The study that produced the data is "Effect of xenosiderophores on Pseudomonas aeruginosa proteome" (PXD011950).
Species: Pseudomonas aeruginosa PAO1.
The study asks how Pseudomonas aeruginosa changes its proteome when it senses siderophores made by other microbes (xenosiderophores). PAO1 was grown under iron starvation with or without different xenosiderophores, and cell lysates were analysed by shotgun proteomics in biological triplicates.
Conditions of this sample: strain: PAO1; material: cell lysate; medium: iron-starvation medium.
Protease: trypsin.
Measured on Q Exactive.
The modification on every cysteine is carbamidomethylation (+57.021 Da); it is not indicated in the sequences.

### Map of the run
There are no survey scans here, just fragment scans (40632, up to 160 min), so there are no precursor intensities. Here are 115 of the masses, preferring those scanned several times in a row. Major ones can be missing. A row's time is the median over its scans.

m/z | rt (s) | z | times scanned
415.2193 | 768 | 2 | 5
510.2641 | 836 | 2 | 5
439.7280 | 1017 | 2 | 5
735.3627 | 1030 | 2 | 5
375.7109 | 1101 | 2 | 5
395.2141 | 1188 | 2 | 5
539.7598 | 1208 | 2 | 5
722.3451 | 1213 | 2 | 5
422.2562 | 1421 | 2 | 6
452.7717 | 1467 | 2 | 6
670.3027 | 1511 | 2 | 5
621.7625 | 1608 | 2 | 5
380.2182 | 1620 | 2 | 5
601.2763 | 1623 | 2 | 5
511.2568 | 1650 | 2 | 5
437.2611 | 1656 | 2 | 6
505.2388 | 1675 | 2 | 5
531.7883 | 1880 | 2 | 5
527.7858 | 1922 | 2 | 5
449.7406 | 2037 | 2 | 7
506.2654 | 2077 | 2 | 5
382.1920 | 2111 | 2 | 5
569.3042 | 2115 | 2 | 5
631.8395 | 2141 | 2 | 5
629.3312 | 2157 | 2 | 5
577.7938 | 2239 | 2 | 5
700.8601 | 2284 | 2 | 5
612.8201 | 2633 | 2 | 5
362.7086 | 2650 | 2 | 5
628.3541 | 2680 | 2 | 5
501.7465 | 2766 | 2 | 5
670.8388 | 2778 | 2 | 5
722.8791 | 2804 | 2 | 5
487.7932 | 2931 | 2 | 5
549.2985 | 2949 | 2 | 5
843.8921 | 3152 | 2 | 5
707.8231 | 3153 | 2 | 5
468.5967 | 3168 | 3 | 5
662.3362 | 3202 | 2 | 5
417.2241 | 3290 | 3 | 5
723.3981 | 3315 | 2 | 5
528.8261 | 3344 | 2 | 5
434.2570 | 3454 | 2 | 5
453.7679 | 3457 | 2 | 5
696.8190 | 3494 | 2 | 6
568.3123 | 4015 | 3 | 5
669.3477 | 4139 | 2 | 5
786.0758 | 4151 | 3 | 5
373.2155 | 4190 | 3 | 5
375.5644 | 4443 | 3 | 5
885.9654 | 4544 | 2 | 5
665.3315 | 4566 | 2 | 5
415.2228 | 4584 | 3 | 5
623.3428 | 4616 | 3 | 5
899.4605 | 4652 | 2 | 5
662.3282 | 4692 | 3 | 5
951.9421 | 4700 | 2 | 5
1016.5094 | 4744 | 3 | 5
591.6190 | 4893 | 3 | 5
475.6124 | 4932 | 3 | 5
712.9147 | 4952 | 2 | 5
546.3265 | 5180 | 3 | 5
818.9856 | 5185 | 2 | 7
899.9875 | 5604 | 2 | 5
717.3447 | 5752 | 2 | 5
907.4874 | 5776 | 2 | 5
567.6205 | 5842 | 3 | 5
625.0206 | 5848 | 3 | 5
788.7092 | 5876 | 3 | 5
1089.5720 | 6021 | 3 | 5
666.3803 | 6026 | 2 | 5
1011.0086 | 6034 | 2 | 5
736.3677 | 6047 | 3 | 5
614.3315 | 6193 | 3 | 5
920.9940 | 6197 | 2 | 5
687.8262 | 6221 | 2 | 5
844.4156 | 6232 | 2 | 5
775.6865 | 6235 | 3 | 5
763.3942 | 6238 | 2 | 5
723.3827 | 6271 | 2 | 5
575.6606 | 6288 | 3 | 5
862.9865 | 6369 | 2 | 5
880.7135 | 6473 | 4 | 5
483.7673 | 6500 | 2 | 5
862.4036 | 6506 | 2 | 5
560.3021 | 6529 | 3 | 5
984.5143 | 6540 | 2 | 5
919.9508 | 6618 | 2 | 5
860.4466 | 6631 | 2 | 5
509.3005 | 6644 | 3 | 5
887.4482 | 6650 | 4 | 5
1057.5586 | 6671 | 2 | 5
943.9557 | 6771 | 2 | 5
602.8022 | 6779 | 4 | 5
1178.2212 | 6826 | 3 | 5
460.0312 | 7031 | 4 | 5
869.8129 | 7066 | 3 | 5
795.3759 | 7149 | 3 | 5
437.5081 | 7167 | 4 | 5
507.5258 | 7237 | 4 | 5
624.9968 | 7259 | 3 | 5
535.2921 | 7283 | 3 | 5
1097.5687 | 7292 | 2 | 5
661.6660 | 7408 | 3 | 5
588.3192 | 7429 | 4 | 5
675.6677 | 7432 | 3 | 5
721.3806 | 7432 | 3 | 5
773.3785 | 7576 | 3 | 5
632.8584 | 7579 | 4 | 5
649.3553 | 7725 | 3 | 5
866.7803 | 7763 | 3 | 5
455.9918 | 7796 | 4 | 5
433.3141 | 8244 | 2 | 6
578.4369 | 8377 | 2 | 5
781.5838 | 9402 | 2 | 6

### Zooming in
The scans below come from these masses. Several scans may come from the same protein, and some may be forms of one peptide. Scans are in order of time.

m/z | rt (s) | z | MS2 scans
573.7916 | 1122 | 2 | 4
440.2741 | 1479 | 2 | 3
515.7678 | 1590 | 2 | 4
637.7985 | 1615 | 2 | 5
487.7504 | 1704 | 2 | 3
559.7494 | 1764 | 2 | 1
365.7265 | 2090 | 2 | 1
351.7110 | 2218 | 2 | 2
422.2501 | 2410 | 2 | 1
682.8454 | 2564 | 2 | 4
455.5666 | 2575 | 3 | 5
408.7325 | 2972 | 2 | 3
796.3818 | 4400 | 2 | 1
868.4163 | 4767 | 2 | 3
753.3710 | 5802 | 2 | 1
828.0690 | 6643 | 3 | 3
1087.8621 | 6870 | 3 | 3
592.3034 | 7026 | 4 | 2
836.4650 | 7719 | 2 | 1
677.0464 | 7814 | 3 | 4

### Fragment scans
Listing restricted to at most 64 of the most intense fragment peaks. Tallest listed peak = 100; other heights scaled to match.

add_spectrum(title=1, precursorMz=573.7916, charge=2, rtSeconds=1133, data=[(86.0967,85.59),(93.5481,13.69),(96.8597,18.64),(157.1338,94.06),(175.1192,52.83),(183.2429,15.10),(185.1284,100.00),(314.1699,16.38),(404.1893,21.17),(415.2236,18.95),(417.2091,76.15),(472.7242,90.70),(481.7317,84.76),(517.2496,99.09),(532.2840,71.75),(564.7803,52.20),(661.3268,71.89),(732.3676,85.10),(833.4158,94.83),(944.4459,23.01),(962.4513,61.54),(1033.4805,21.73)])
Plausible peptides: {"LAETAEKNDR": "high"}
Fragment ions: imm(L/I) = 86.0967 | a2 = 157.1338 | y1 = 175.1192 | b2 = 185.1284 | b3 = 314.1699 | y3 = 404.1893 | b4 = 415.2236 | y7 2+ = 417.2091 | y8-H2O 2+ = 472.7242 | y8 2+ = 481.7317 | y9 2+ = 517.2496 | y4 = 532.2840 | prec-H2O 2+ = 564.7803 | y5 = 661.3268 | y6 = 732.3676 | y7 = 833.4158 | y8-H2O = 944.4459 | y8 = 962.4513

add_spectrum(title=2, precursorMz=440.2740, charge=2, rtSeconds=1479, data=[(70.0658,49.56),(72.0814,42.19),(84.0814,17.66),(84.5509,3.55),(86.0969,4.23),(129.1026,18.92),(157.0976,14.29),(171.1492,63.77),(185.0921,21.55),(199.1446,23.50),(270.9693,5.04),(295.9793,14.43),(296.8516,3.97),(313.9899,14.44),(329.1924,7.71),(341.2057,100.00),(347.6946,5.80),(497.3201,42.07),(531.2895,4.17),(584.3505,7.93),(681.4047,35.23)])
Plausible peptides: {"VVPSPRPK": "fairly high"}
Fragment ions: imm(P) = 70.0658 | imm(V) = 72.0814 | imm(K-NH3) = 84.0814 | y1-H2O = 129.1026 | PS-CO internal = 157.0976 | a2 = 171.1492 | PS internal = 185.0921 | b2 = 199.1446 | y6 2+ = 341.2057 | y4 = 497.3201 | y5 = 584.3505 | y6 = 681.4047

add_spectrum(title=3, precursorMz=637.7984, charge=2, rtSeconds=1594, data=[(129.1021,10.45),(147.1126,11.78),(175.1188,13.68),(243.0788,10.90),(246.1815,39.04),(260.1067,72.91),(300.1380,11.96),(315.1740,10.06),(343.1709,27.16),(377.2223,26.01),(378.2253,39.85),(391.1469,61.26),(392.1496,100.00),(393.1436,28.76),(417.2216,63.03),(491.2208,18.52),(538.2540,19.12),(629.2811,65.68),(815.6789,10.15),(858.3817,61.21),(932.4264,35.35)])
Plausible peptides: {"RGEPMTADNQR": "fairly high"}
Fragment ions: y1 = 175.1188 | a3 = 315.1740 | b3 = 343.1709 | y3 = 417.2216 | prec-NH3 2+ = 629.2811 | b8 = 858.3817 | y8 = 932.4264

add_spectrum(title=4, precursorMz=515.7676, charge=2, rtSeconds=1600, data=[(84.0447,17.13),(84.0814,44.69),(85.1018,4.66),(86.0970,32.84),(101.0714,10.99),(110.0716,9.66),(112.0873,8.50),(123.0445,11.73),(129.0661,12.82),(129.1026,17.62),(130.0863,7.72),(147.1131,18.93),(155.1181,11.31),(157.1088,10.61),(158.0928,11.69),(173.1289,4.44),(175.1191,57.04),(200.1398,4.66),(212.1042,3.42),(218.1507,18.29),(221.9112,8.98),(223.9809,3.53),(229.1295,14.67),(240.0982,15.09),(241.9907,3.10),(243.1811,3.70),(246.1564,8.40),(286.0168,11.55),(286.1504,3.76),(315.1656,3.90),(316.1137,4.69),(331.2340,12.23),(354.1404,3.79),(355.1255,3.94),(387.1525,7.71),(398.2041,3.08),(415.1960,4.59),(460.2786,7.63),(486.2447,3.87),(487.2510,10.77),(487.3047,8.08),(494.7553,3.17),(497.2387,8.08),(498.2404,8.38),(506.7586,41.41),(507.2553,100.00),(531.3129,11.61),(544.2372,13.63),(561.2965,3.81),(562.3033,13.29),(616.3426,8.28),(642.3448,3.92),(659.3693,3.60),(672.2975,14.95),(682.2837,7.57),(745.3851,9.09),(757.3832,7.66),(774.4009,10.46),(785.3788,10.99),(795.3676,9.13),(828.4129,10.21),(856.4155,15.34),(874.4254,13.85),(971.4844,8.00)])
Plausible peptides: {"EERDAALAR": "low"}
Fragment ions: imm(E-H2O) = 84.0447 | imm(L/I) = 86.0970 | imm(R-NH3) = 112.0873 | y1-H2O = 157.1088 | y1-NH3 = 158.0928 | y1 = 175.1191 | y2-NH3 = 229.1295 | y2 = 246.1564 | b3 = 415.1960 | prec-H2O 2+ = 506.7586 | prec-NH3 2+ = 507.2553 | y6 = 616.3426 | b6 = 672.2975 | a7 = 757.3832 | b7 = 785.3788 | b8 = 856.4155

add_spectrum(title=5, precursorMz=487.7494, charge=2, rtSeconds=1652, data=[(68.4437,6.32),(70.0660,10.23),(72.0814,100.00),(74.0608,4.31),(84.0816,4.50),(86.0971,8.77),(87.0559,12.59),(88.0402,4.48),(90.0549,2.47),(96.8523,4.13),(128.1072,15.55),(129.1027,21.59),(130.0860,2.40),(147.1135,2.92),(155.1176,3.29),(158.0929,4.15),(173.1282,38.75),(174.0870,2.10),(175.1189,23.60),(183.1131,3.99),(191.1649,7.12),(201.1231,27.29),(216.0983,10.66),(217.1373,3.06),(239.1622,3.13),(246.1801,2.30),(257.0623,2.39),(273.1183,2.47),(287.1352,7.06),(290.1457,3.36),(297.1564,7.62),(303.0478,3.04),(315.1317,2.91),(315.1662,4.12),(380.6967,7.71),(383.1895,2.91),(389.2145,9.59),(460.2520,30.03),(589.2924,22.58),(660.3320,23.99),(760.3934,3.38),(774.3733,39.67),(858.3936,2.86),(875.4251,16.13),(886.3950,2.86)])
Plausible peptides: {"VTNAEAVDR": "high"}
Fragment ions: imm(V) = 72.0814 | imm(T) = 74.0608 | imm(N) = 87.0559 | imm(D) = 88.0402 | y1-NH3 = 158.0929 | a2 = 173.1282 | y1 = 175.1189 | b2-H2O = 183.1131 | b2 = 201.1231 | TN internal = 216.0983 | y2-NH3 = 273.1183 | TNA internal = 287.1352 | y2 = 290.1457 | b3-H2O = 297.1564 | NAE internal = 315.1317 | b3 = 315.1662 | y3 = 389.2145 | y4 = 460.2520 | y5 = 589.2924 | y6 = 660.3320 | y7 = 774.3733 | y8-NH3 = 858.3936 | y8 = 875.4251

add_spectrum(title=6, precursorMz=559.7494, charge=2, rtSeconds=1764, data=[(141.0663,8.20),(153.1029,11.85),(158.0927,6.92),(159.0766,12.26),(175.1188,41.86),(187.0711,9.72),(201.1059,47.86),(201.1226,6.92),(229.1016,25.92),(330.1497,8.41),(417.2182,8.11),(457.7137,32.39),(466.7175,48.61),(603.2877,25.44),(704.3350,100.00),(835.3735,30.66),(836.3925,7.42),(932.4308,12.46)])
Relative to scan 3, the neutral mass is about 156.10 Da lighter. Recurring here: scan 3's y1, y3 and y8. Shifted by that mass: scan 3's b3 to 187.0711 (b2 here).
Plausible peptides: {"GEPMTADNQR": "high"}
Fragment ions: y1-NH3 = 158.0927 | a2 = 159.0766 | y1 = 175.1188 | b2 = 187.0711 | PM-CO internal = 201.1059 | PM internal = 229.1016 | PMT internal = 330.1497 | y3 = 417.2182 | y8-H2O 2+ = 457.7137 | y8 2+ = 466.7175 | y5 = 603.2877 | y6 = 704.3350 | y7 = 835.3735 | y8 = 932.4308

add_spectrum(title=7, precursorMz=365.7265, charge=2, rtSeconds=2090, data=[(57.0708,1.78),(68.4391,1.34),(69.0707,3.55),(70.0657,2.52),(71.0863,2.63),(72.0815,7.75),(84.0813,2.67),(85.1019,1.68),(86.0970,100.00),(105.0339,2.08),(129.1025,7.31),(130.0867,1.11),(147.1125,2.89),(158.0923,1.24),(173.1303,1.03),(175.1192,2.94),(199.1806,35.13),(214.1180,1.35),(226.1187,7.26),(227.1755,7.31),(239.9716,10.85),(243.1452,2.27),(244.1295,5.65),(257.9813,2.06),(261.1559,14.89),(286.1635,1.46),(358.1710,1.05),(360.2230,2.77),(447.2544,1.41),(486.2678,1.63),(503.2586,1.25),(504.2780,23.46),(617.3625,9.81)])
Plausible peptides: {"ILGSVNK": "high"}
Fragment ions: imm(V) = 72.0815 | imm(K-NH3) = 84.0813 | imm(L/I) = 86.0970 | y1-H2O = 129.1025 | y1-NH3 = 130.0867 | y1 = 147.1125 | a2 = 199.1806 | VN internal = 214.1180 | b2 = 227.1755 | y2-H2O = 243.1452 | y2-NH3 = 244.1295 | y2 = 261.1559 | GSVN internal = 358.1710 | y3 = 360.2230 | y4 = 447.2544 | y5-H2O = 486.2678 | y5 = 504.2780 | y6 = 617.3625

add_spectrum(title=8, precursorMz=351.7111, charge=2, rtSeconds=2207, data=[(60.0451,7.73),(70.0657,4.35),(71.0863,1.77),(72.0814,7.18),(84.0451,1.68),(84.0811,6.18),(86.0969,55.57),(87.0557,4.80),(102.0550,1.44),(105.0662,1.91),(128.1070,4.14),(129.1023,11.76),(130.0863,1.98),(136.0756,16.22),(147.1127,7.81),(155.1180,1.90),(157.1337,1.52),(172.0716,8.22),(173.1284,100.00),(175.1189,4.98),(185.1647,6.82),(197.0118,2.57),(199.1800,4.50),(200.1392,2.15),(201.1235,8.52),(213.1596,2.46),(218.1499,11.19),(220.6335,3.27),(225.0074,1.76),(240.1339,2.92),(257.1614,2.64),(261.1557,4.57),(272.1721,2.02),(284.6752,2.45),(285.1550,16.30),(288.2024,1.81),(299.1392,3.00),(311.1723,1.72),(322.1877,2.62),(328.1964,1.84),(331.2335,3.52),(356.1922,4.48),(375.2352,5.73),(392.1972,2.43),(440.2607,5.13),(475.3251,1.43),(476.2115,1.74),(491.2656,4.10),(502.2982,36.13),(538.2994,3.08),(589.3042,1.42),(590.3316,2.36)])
Plausible peptides: {"SIGNLAK": "high"}
Fragment ions: a1 = 60.0451 | imm(K-NH3) = 84.0811 | imm(L/I) = 86.0969 | imm(N) = 87.0557 | y1-H2O = 129.1023 | y1-NH3 = 130.0863 | y1 = 147.1127 | GN internal = 172.0716 | a2 = 173.1284 | y2-H2O = 200.1392 | b2 = 201.1235 | y2 = 218.1499 | b3-H2O = 240.1339 | IGN internal = 285.1550 | y3 = 331.2335 | GNLA internal = 356.1922 | y5 = 502.2982 | b6-H2O = 538.2994

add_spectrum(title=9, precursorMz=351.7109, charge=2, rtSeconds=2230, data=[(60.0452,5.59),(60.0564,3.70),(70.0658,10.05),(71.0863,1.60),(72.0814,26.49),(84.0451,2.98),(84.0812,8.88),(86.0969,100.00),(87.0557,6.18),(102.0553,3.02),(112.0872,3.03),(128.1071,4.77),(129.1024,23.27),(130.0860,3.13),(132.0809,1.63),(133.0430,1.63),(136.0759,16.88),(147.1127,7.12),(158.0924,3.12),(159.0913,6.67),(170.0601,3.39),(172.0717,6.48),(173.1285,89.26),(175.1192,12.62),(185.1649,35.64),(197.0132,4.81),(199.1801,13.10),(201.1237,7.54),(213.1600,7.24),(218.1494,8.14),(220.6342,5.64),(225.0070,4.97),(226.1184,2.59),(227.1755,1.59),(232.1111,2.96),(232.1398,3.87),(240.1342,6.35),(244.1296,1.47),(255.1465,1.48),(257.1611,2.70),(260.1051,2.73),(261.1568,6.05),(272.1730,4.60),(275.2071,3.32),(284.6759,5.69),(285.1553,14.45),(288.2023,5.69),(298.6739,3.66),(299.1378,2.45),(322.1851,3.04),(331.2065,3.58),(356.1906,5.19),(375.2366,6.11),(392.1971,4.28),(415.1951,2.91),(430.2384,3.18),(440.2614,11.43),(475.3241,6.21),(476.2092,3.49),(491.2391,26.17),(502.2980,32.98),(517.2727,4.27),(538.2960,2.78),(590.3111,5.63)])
Same precursor as scan 8 and at about the same time. Recurring here: that scan's b2, y1, y2 and y5.
Plausible peptides: {"SIGNLAK": "fairly high"}
Fragment ions: a1 = 60.0452 | imm(K-NH3) = 84.0812 | imm(L/I) = 86.0969 | imm(N) = 87.0557 | y1-H2O = 129.1024 | y1-NH3 = 130.0860 | y1 = 147.1127 | GN internal = 172.0717 | a2 = 173.1285 | b2 = 201.1237 | y2 = 218.1494 | b3-H2O = 240.1342 | IGN internal = 285.1553 | GNLA internal = 356.1906 | y5 = 502.2980 | b6-H2O = 538.2960

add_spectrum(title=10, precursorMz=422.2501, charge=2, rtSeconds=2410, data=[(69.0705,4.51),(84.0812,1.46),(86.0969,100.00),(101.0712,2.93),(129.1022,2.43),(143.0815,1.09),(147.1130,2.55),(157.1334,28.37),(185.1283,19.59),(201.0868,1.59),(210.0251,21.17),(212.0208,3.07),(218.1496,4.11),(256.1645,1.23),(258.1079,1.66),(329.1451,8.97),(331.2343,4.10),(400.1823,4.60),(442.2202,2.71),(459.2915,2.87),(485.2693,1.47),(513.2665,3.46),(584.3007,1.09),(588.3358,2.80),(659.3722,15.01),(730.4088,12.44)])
Plausible peptides: {"IAAEQIAK": "high"}
Fragment ions: imm(K-NH3) = 84.0812 | imm(L/I) = 86.0969 | imm(Q) = 101.0712 | y1-H2O = 129.1022 | AA internal = 143.0815 | y1 = 147.1130 | a2 = 157.1334 | b2 = 185.1283 | AE internal = 201.0868 | y2 = 218.1496 | b3 = 256.1645 | EQ internal = 258.1079 | AEQ internal = 329.1451 | y3 = 331.2343 | AAEQ internal = 400.1823 | y4 = 459.2915 | a5 = 485.2693 | b5 = 513.2665 | y5 = 588.3358 | y6 = 659.3722 | y7 = 730.4088

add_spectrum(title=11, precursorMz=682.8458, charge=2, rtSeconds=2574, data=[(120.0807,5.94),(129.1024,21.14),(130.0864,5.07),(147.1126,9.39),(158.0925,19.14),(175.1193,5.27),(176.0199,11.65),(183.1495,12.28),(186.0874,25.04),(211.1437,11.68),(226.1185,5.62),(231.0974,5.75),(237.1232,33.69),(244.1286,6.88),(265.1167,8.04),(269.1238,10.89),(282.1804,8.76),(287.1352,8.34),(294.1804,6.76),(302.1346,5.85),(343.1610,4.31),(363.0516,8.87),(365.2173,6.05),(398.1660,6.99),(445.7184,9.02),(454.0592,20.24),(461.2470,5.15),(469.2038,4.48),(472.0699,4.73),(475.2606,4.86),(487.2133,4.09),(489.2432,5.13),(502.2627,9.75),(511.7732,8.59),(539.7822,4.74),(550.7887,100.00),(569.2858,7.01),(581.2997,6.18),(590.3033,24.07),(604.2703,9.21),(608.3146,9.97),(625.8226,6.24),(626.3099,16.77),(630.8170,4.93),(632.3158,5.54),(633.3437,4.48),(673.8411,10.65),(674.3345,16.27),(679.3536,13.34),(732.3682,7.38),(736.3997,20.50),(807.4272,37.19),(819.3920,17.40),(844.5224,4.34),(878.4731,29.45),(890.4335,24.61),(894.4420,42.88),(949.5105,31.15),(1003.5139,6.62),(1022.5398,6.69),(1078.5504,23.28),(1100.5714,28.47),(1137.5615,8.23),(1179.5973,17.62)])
Plausible peptides: {"NATEAAAGKGEAFK": "high"}
Fragment ions: imm(F) = 120.0807 | y1-H2O = 129.1024 | y1-NH3 = 130.0864 | y1 = 147.1126 | a2 = 158.0925 | b2 = 186.0874 | b3-H2O = 269.1238 | b3 = 287.1352 | y2 = 294.1804 | ATE internal = 302.1346 | EAAA internal = 343.1610 | y3 = 365.2173 | b4-H2O = 398.1660 | b5-H2O = 469.2038 | y10 2+ = 475.2606 | b5 = 487.2133 | y11 2+ = 539.7822 | y12-H2O 2+ = 581.2997 | y12 2+ = 590.3033 | y13 2+ = 625.8226 | prec-H2O 2+ = 673.8411 | prec-NH3 2+ = 674.3345 | y7 = 736.3997 | y8 = 807.4272 | y9 = 878.4731 | y10 = 949.5105 | y11 = 1078.5504 | y12 = 1179.5973

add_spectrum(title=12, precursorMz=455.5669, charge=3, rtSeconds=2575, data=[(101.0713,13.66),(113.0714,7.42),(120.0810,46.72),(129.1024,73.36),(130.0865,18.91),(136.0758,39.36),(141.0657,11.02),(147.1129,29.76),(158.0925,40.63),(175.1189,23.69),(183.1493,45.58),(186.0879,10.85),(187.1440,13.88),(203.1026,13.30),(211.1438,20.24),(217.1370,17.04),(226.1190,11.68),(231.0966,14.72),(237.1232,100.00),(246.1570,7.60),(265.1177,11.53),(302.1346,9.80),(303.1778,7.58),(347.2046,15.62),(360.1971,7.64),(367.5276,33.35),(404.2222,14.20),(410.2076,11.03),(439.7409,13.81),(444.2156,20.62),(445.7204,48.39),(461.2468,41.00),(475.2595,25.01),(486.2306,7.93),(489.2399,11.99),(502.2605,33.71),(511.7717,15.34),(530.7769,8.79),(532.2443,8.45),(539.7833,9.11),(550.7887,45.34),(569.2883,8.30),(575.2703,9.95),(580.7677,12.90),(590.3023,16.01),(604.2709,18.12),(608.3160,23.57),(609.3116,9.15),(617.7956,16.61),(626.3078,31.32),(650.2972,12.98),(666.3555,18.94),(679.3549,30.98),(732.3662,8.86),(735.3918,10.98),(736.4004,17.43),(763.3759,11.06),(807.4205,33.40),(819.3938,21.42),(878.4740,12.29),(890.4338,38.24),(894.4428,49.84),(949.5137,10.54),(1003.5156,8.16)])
Same neutral mass as scan 11, in a different charge state and at about the same time. The peaks in common include that scan's b2, y1, y7, y9, y10, y10 2+, y11 2+ and y12 2+.
Plausible peptides: {"NATEAAAGKGEAFK": "fairly high"}
Fragment ions: imm(F) = 120.0810 | y1-H2O = 129.1024 | y1-NH3 = 130.0865 | y1 = 147.1129 | a2 = 158.0925 | b2 = 186.0879 | ATE internal = 302.1346 | y8 2+ = 404.2222 | y9 2+ = 439.7409 | y10 2+ = 475.2595 | y11-H2O 2+ = 530.7769 | y11 2+ = 539.7833 | y12 2+ = 590.3023 | y7 = 736.4004 | y9 = 878.4740 | y10 = 949.5137
Probably mixed in: TYPLASKDEQGR [z=3] - y1 = 175.1189 | b2 = 265.1177 | y3 = 360.1971 | y4 = 489.2399 | y5 = 604.2709 | y6 = 732.3662 | y7 = 819.3938 | y8 = 890.4338 | y9 = 1003.5156

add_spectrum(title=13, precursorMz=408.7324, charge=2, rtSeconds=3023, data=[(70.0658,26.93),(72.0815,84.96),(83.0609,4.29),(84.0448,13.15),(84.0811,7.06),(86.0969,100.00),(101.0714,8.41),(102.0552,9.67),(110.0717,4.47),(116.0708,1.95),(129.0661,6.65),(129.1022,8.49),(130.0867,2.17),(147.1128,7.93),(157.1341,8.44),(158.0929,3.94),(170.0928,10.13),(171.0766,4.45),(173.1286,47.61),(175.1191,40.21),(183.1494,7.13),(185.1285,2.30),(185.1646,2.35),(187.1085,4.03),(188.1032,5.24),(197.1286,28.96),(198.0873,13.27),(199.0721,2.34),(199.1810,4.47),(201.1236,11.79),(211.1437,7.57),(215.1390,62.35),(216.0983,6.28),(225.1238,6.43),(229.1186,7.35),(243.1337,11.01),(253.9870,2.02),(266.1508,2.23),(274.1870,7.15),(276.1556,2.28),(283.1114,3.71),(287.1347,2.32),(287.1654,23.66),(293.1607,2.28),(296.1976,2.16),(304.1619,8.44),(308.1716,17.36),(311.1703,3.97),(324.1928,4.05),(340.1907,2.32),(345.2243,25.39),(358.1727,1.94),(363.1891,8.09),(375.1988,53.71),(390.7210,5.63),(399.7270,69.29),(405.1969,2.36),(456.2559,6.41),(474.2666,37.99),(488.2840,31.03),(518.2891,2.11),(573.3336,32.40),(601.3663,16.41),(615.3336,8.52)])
Plausible peptides: {"QSLLAER": "high"}
Fragment ions: imm(E-H2O) = 84.0448 | imm(L/I) = 86.0969 | a1 = 101.0714 | imm(E) = 102.0552 | y1-NH3 = 158.0929 | y1 = 175.1191 | a2 = 188.1032 | b2-H2O = 198.0873 | b2-NH3 = 199.0721 | b2 = 216.0983 | y2-NH3 = 287.1347 | y2 = 304.1619 | b3-H2O = 311.1703 | y3-NH3 = 358.1727 | y3 = 375.1988 | prec-H2O 2+ = 399.7270 | y4 = 488.2840 | y5 = 601.3663

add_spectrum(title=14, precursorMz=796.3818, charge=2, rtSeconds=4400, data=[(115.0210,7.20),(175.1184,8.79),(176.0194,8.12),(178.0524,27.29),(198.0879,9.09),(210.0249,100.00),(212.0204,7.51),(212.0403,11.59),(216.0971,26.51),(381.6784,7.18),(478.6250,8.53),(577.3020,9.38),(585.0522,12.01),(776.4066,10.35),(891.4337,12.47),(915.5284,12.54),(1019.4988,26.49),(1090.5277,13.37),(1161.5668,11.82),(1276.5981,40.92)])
Plausible peptides: unidentified

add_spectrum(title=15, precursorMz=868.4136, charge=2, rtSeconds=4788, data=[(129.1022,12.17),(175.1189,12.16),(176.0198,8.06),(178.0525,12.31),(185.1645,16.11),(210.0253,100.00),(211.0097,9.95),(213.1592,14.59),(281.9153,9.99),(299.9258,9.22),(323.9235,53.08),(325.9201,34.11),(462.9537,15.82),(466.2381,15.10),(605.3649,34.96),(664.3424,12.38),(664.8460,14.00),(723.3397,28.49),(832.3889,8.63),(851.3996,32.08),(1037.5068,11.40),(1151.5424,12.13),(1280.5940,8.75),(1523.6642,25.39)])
Plausible peptides: {"VLAGDENSVQAADSFGR": "high"}
Fragment ions: y1 = 175.1189 | a2 = 185.1645 | b2 = 213.1592 | y4 = 466.2381 | y7 = 723.3397 | y8 = 851.3996 | y10 = 1037.5068 | y11 = 1151.5424 | y12 = 1280.5940 | y15 = 1523.6642

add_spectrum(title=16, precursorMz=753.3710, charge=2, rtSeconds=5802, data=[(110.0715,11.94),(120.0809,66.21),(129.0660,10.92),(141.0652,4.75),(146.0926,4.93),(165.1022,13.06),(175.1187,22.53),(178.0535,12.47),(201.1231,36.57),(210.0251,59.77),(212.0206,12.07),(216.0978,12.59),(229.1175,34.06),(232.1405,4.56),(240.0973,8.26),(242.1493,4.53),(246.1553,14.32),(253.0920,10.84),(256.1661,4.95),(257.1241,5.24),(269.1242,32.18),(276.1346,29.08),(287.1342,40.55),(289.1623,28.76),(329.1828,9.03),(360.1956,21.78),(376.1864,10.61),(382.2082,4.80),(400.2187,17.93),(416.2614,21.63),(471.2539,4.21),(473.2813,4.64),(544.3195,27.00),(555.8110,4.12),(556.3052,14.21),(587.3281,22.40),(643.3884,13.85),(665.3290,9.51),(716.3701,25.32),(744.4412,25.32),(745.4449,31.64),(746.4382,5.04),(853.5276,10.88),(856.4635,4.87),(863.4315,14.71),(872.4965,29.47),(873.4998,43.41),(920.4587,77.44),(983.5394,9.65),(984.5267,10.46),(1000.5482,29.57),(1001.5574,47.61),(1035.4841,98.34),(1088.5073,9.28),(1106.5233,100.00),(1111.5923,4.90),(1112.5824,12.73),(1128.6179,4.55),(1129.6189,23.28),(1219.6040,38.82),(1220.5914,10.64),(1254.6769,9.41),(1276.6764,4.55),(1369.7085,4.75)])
Plausible peptides: {"ASQLADGFENLAGGR": "high"}
Fragment ions: imm(F) = 120.0809 | AG internal = 129.0660 | b2-H2O = 141.0652 | y1 = 175.1187 | SQ internal = 216.0978 | y2 = 232.1405 | QL internal = 242.1493 | b3-H2O = 269.1242 | b3 = 287.1342 | y3 = 289.1623 | SQL internal = 329.1828 | y4 = 360.1956 | b4-H2O = 382.2082 | b4 = 400.2187 | b5 = 471.2539 | y5 = 473.2813 | y6 = 587.3281 | y13-H2O 2+ = 665.3290 | y7 = 716.3701 | y8 = 863.4315 | y9 = 920.4587 | y10 = 1035.4841 | y11-H2O = 1088.5073 | y11 = 1106.5233 | y12 = 1219.6040
Probably mixed in: DLFQQQTVQGLAR [z=2] - b2 = 229.1175 | y2 = 246.1553 | b3 = 376.1864 | y4 = 416.2614 | y5 = 544.3195 | y6 = 643.3884 | y8 = 872.4965 | y9 = 1000.5482 | y10 = 1128.6179

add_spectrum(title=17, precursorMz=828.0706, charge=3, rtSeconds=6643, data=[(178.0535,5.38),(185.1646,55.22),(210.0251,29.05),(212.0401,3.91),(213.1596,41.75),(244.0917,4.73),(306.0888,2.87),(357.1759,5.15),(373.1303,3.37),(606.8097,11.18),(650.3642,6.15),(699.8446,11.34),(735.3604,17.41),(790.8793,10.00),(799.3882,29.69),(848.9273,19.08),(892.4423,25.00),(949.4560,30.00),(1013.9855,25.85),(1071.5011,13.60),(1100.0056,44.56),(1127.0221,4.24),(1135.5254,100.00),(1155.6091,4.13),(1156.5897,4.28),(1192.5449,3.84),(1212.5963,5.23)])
Plausible peptides: {"VLAGDENSVQAADSFGRDASLFGR": "high"}
Fragment ions: a2 = 185.1646 | b2 = 213.1596 | EN internal = 244.0917 | LAGD internal = 357.1759 | y11 2+ = 606.8097 | y6 = 650.3642 | y13 2+ = 699.8446 | y14 2+ = 735.3604 | y15-NH3 2+ = 790.8793 | y15 2+ = 799.3882 | y16 2+ = 848.9273 | y17 2+ = 892.4423 | y18 2+ = 949.4560 | y19 2+ = 1013.9855 | y20 2+ = 1071.5011 | y21 2+ = 1100.0056 | y22-NH3 2+ = 1127.0221 | y22 2+ = 1135.5254 | y11 = 1212.5963

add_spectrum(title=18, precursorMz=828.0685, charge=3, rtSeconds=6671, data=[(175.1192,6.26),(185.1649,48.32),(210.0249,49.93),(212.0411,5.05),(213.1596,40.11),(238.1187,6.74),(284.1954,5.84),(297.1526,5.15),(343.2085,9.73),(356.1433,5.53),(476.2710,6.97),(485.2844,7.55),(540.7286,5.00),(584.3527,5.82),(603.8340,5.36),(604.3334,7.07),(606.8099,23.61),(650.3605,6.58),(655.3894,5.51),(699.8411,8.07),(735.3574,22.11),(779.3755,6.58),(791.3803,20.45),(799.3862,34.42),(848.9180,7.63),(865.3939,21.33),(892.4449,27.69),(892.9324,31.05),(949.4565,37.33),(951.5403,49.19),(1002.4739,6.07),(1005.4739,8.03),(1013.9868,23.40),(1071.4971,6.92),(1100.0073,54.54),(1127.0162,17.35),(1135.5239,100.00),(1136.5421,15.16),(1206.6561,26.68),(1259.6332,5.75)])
The same precursor as scan 17 and at about the same time. The peaks in common include scan 17's y15 2+, y16 2+, y17 2+, y18 2+, y19 2+, y20 2+, y21 2+ and y22 2+.
Plausible peptides: {"VLAGDENSVQAADSFGRDASLFGR": "high"}
Fragment ions: y1 = 175.1192 | a2 = 185.1649 | b2 = 213.1596 | b3 = 284.1954 | y11 2+ = 606.8099 | y6 = 650.3605 | y13 2+ = 699.8411 | y14 2+ = 735.3574 | y15 2+ = 799.3862 | y16 2+ = 848.9180 | y17 2+ = 892.4449 | y18 2+ = 949.4565 | y19-NH3 2+ = 1005.4739 | y19 2+ = 1013.9868 | y20 2+ = 1071.4971 | y21 2+ = 1100.0073 | y22-NH3 2+ = 1127.0162 | y22 2+ = 1135.5239

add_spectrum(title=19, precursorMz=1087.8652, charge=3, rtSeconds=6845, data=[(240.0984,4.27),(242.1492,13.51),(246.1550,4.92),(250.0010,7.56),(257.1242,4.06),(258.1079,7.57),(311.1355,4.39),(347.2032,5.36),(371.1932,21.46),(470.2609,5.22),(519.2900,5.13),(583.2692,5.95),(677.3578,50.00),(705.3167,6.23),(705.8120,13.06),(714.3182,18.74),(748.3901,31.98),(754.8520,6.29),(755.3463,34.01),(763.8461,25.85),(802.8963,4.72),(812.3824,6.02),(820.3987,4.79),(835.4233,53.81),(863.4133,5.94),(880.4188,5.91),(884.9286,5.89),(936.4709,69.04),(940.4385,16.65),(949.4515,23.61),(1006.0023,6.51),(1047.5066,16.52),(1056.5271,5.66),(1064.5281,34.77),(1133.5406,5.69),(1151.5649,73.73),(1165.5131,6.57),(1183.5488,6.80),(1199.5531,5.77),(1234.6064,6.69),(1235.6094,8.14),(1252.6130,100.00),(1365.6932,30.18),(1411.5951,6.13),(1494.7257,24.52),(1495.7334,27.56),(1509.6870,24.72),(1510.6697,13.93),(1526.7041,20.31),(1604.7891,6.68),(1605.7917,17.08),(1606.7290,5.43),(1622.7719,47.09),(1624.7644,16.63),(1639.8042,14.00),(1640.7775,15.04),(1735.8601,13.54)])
Plausible peptides: {"QQASSAGHISNTMNVIQEITSQTSAGTTATAR": "high"}
Fragment ions: b2-NH3 = 240.0984 | IQ internal = 242.1492 | y2 = 246.1550 | b2 = 257.1242 | QE internal = 258.1079 | b3-NH3 = 311.1355 | y3 = 347.2032 | IQE internal = 371.1932 | VIQE internal = 470.2609 | y5 = 519.2900 | b12-NH3 2+ = 583.2692 | y7 = 677.3578 | b14-H2O 2+ = 705.3167 | b14-NH3 2+ = 705.8120 | b14 2+ = 714.3182 | y8 = 748.3901 | b15-H2O 2+ = 754.8520 | b15-NH3 2+ = 755.3463 | b15 2+ = 763.8461 | y16-H2O 2+ = 802.8963 | b16 2+ = 820.3987 | y9 = 835.4233 | b9-NH3 = 863.4133 | b9 = 880.4188 | y10 = 936.4709 | b18-NH3 2+ = 940.4385 | b10-H2O = 949.4515 | y11-NH3 = 1047.5066 | y11 = 1064.5281 | y12-H2O = 1133.5406 | y12 = 1151.5649 | b12-NH3 = 1165.5131 | y13-H2O = 1234.6064 | y13-H2O isotope = 1235.6094 | y13 = 1252.6130 | y14 = 1365.6932 | y15 = 1494.7257 | y15 isotope = 1495.7334 | b15-NH3 = 1509.6870 | b15 = 1526.7041 | y16-H2O = 1604.7891 | y16-NH3 = 1605.7917 | y16 = 1622.7719 | b16 = 1639.8042 | y17 = 1735.8601

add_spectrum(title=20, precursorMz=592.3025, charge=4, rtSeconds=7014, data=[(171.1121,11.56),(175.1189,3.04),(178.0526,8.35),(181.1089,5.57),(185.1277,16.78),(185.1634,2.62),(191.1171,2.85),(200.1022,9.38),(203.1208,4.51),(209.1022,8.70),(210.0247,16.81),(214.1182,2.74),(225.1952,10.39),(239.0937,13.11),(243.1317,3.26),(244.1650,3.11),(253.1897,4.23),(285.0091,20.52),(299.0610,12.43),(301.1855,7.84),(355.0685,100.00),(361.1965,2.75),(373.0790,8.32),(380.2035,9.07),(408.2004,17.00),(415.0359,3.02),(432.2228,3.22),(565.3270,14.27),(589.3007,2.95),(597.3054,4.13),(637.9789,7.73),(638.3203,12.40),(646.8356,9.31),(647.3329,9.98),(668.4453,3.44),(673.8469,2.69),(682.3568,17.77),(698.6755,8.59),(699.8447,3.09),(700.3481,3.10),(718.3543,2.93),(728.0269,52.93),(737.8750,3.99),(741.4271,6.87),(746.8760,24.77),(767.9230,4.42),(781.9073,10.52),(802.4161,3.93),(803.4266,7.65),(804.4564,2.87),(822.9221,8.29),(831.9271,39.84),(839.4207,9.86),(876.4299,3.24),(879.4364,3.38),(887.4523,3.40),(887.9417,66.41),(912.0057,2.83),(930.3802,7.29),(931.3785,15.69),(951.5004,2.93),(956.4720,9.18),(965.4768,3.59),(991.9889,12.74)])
Plausible peptides: {"AIAQAHPDELERLGFAAGSMGPK": "fairly high"}
Fragment ions: b2 = 185.1277 | AAG internal = 200.1022 | y2 = 244.1650 | y3 = 301.1855 | AQAH internal = 408.2004 | y4 = 432.2228 | y18 3+ = 637.9789 | y8-H2O = 700.3481 | y8 = 718.3543 | y21 3+ = 728.0269 | y15 2+ = 781.9073 | y16 2+ = 839.4207 | y17-NH3 2+ = 879.4364 | b17-NH3 2+ = 887.4523 | y17 2+ = 887.9417 | y18 2+ = 956.4720 | y19 2+ = 991.9889

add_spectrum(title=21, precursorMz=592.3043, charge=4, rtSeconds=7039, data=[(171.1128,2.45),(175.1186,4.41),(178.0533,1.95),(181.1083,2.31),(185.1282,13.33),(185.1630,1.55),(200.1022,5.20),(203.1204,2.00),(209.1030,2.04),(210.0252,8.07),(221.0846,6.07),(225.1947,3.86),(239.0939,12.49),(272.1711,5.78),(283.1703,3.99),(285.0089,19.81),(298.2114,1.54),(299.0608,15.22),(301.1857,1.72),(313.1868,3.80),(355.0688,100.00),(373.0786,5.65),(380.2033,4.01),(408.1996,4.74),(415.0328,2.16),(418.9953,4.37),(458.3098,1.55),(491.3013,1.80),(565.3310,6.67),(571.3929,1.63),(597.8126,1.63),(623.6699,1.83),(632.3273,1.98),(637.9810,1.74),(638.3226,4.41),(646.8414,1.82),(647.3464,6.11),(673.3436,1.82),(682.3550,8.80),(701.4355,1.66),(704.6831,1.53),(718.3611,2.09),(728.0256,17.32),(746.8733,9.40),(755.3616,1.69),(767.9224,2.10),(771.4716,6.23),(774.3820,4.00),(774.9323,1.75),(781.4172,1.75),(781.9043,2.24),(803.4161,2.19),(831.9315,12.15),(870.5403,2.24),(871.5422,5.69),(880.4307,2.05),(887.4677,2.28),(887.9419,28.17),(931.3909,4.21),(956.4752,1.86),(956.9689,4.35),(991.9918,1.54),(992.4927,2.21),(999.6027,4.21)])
Same precursor as scan 20 and at about the same time. Recurring here: scan 20's y3, y8, y15 2+, y17 2+, y18 2+, y18 3+, y19 2+ and y21 3+.
Plausible peptides: {"AIAQAHPDELERLGFAAGSMGPK": "fairly high"}
Fragment ions: b2 = 185.1282 | y3 = 301.1857 | y18 3+ = 637.9810 | y8 = 718.3611 | y21 3+ = 728.0256 | y15 2+ = 781.9043 | y17 2+ = 887.9419 | y18 2+ = 956.4752 | y19 2+ = 991.9918 | y19 2+ isotope = 992.4927

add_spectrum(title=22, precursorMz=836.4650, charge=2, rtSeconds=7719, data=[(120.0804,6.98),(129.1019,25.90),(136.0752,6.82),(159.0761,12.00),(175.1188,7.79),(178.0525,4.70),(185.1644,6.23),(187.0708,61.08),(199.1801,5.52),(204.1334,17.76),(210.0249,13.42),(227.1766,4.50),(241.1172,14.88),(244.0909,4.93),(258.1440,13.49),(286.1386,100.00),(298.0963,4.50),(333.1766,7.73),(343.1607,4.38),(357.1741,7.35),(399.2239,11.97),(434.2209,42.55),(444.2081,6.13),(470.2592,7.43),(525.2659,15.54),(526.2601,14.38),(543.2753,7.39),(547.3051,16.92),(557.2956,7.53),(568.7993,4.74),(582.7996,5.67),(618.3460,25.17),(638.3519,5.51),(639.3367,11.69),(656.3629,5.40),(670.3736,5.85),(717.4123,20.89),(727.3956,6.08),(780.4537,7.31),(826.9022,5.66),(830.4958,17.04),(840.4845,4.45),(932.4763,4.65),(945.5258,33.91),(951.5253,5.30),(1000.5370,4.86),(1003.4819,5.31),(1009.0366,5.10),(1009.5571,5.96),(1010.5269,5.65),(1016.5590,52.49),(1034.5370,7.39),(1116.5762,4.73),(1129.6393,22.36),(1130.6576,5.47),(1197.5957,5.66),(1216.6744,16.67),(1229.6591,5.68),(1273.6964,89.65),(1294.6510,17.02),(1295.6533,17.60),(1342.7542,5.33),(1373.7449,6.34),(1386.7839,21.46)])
Plausible peptides: {"DAVIGSLADIVAITEGK": "high"}
Fragment ions: y1-H2O = 129.1019 | a2 = 159.0761 | b2 = 187.0708 | y2 = 204.1334 | a3 = 258.1440 | b3 = 286.1386 | y3 = 333.1766 | b4 = 399.2239 | y4 = 434.2209 | b6-H2O = 525.2659 | b6 = 543.2753 | y5 = 547.3051 | y6 = 618.3460 | b7-H2O = 638.3519 | b7 = 656.3629 | y7 = 717.4123 | b8 = 727.3956 | y8 = 830.4958 | y9 = 945.5258 | y10 = 1016.5590 | y11 = 1129.6393 | y12 = 1216.6744 | y13 = 1273.6964 | y14 = 1386.7839

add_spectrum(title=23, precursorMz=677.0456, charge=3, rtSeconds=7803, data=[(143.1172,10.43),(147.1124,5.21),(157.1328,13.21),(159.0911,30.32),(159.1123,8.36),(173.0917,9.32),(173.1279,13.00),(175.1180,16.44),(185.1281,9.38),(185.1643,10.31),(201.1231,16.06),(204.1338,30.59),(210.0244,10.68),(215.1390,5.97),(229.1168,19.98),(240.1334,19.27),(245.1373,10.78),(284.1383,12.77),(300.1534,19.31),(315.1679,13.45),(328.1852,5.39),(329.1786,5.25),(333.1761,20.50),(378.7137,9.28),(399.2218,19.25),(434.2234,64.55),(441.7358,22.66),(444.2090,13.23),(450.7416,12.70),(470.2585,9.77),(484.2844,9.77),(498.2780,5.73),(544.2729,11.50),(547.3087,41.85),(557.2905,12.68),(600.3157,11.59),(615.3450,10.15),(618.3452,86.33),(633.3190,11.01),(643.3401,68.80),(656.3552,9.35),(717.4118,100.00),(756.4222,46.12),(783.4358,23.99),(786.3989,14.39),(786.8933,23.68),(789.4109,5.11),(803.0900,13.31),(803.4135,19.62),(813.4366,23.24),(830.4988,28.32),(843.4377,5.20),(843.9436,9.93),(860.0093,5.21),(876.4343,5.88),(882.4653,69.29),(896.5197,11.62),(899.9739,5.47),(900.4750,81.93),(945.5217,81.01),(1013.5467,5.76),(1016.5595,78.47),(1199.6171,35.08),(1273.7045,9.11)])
Relative to scan 22, this peptide measures about 357.20 Da heavier. The peaks in common include that scan's y4, y5, y6, y7, y8, y9, y10 and y13. Moved by the same mass: scan 22's b2 to 544.2729 (b6 here), b3 to 643.3401 (b7 here), b4 to 756.4222 (b8 here), b6 to 900.4750 (b10 here).
Plausible peptides: {"ATGKDAVIGSLADIVAITEGK": "high"}
Fragment ions: y1 = 147.1124 | LA-CO internal = 157.1328 | b2 = 173.0917 | SL-CO internal = 173.1279 | LA internal = 185.1281 | SL internal = 201.1231 | y2 = 204.1338 | IT internal = 215.1390 | DI internal = 229.1168 | LAD internal = 300.1534 | y3-H2O = 315.1679 | DIV internal = 328.1852 | GSLA internal = 329.1786 | y3 = 333.1761 | b8 2+ = 378.7137 | DAVI internal = 399.2218 | y4 = 434.2234 | b10-H2O 2+ = 441.7358 | b10 2+ = 450.7416 | b11-H2O 2+ = 498.2780 | b6 = 544.2729 | y5 = 547.3087 | b13 2+ = 600.3157 | a7 = 615.3450 | y6 = 618.3452 | b7 = 643.3401 | y7 = 717.4118 | b8 = 756.4222 | b9 = 813.4366 | y8 = 830.4988 | b10-H2O = 882.4653 | b10 = 900.4750 | y9 = 945.5217 | y10 = 1016.5595 | b13 = 1199.6171 | y13 = 1273.7045

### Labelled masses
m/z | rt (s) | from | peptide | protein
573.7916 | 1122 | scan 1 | LAETAEKNDR | pilJ
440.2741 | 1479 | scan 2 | VVPSPRPK | arcC
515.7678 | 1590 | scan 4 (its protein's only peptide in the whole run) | EERDAALAR (only a guess) | Phage protein (A0A6C0L3H9), if the peptide is right (rests on one peptide)
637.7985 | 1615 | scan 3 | RGEPMTADNQR | arcC
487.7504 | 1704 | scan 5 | VTNAEAVDR | pilJ
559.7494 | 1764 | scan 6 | GEPMTADNQR | arcC
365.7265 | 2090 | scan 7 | ILGSVNK | pilJ
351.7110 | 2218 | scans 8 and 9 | SIGNLAK | pilJ
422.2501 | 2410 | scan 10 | IAAEQIAK | arcC
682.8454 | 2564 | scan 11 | NATEAAAGKGEAFK | pilJ
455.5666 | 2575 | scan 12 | NATEAAAGKGEAFK | pilJ
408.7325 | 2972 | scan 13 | QSLLAER | pilJ
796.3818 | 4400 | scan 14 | no label | -
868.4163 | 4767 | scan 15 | VLAGDENSVQAADSFGR | pilJ
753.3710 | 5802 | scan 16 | ASQLADGFENLAGGR | pilJ
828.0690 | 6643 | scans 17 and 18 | VLAGDENSVQAADSFGRDASLFGR | pilJ
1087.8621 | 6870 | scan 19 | QQASSAGHISNTMNVIQEITSQTSAGTTATAR | pilJ
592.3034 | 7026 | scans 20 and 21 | AIAQAHPDELERLGFAAGSMGPK | arcC
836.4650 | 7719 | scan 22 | DAVIGSLADIVAITEGK | arcC
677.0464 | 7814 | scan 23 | ATGKDAVIGSLADIVAITEGK | arcC

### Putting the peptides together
- Scans 1, 5, 7, 8, 9, 11, 12, 13, 15, 16, 17, 18 and 19: 10 peptides of Protein PilJ (pilJ, P42257). These scans cover residues 67-80, 184-221, 238-246, 292-306, 339-348 and 623-661 of its 682 residues.
- Scans 2, 3, 6, 10, 20, 21, 22 and 23: 7 peptides of Carbamate kinase (arcC, P13982). These scans cover residues 15-25, 30-37, 154-161, 243-265 and 275-295 of its 310 residues.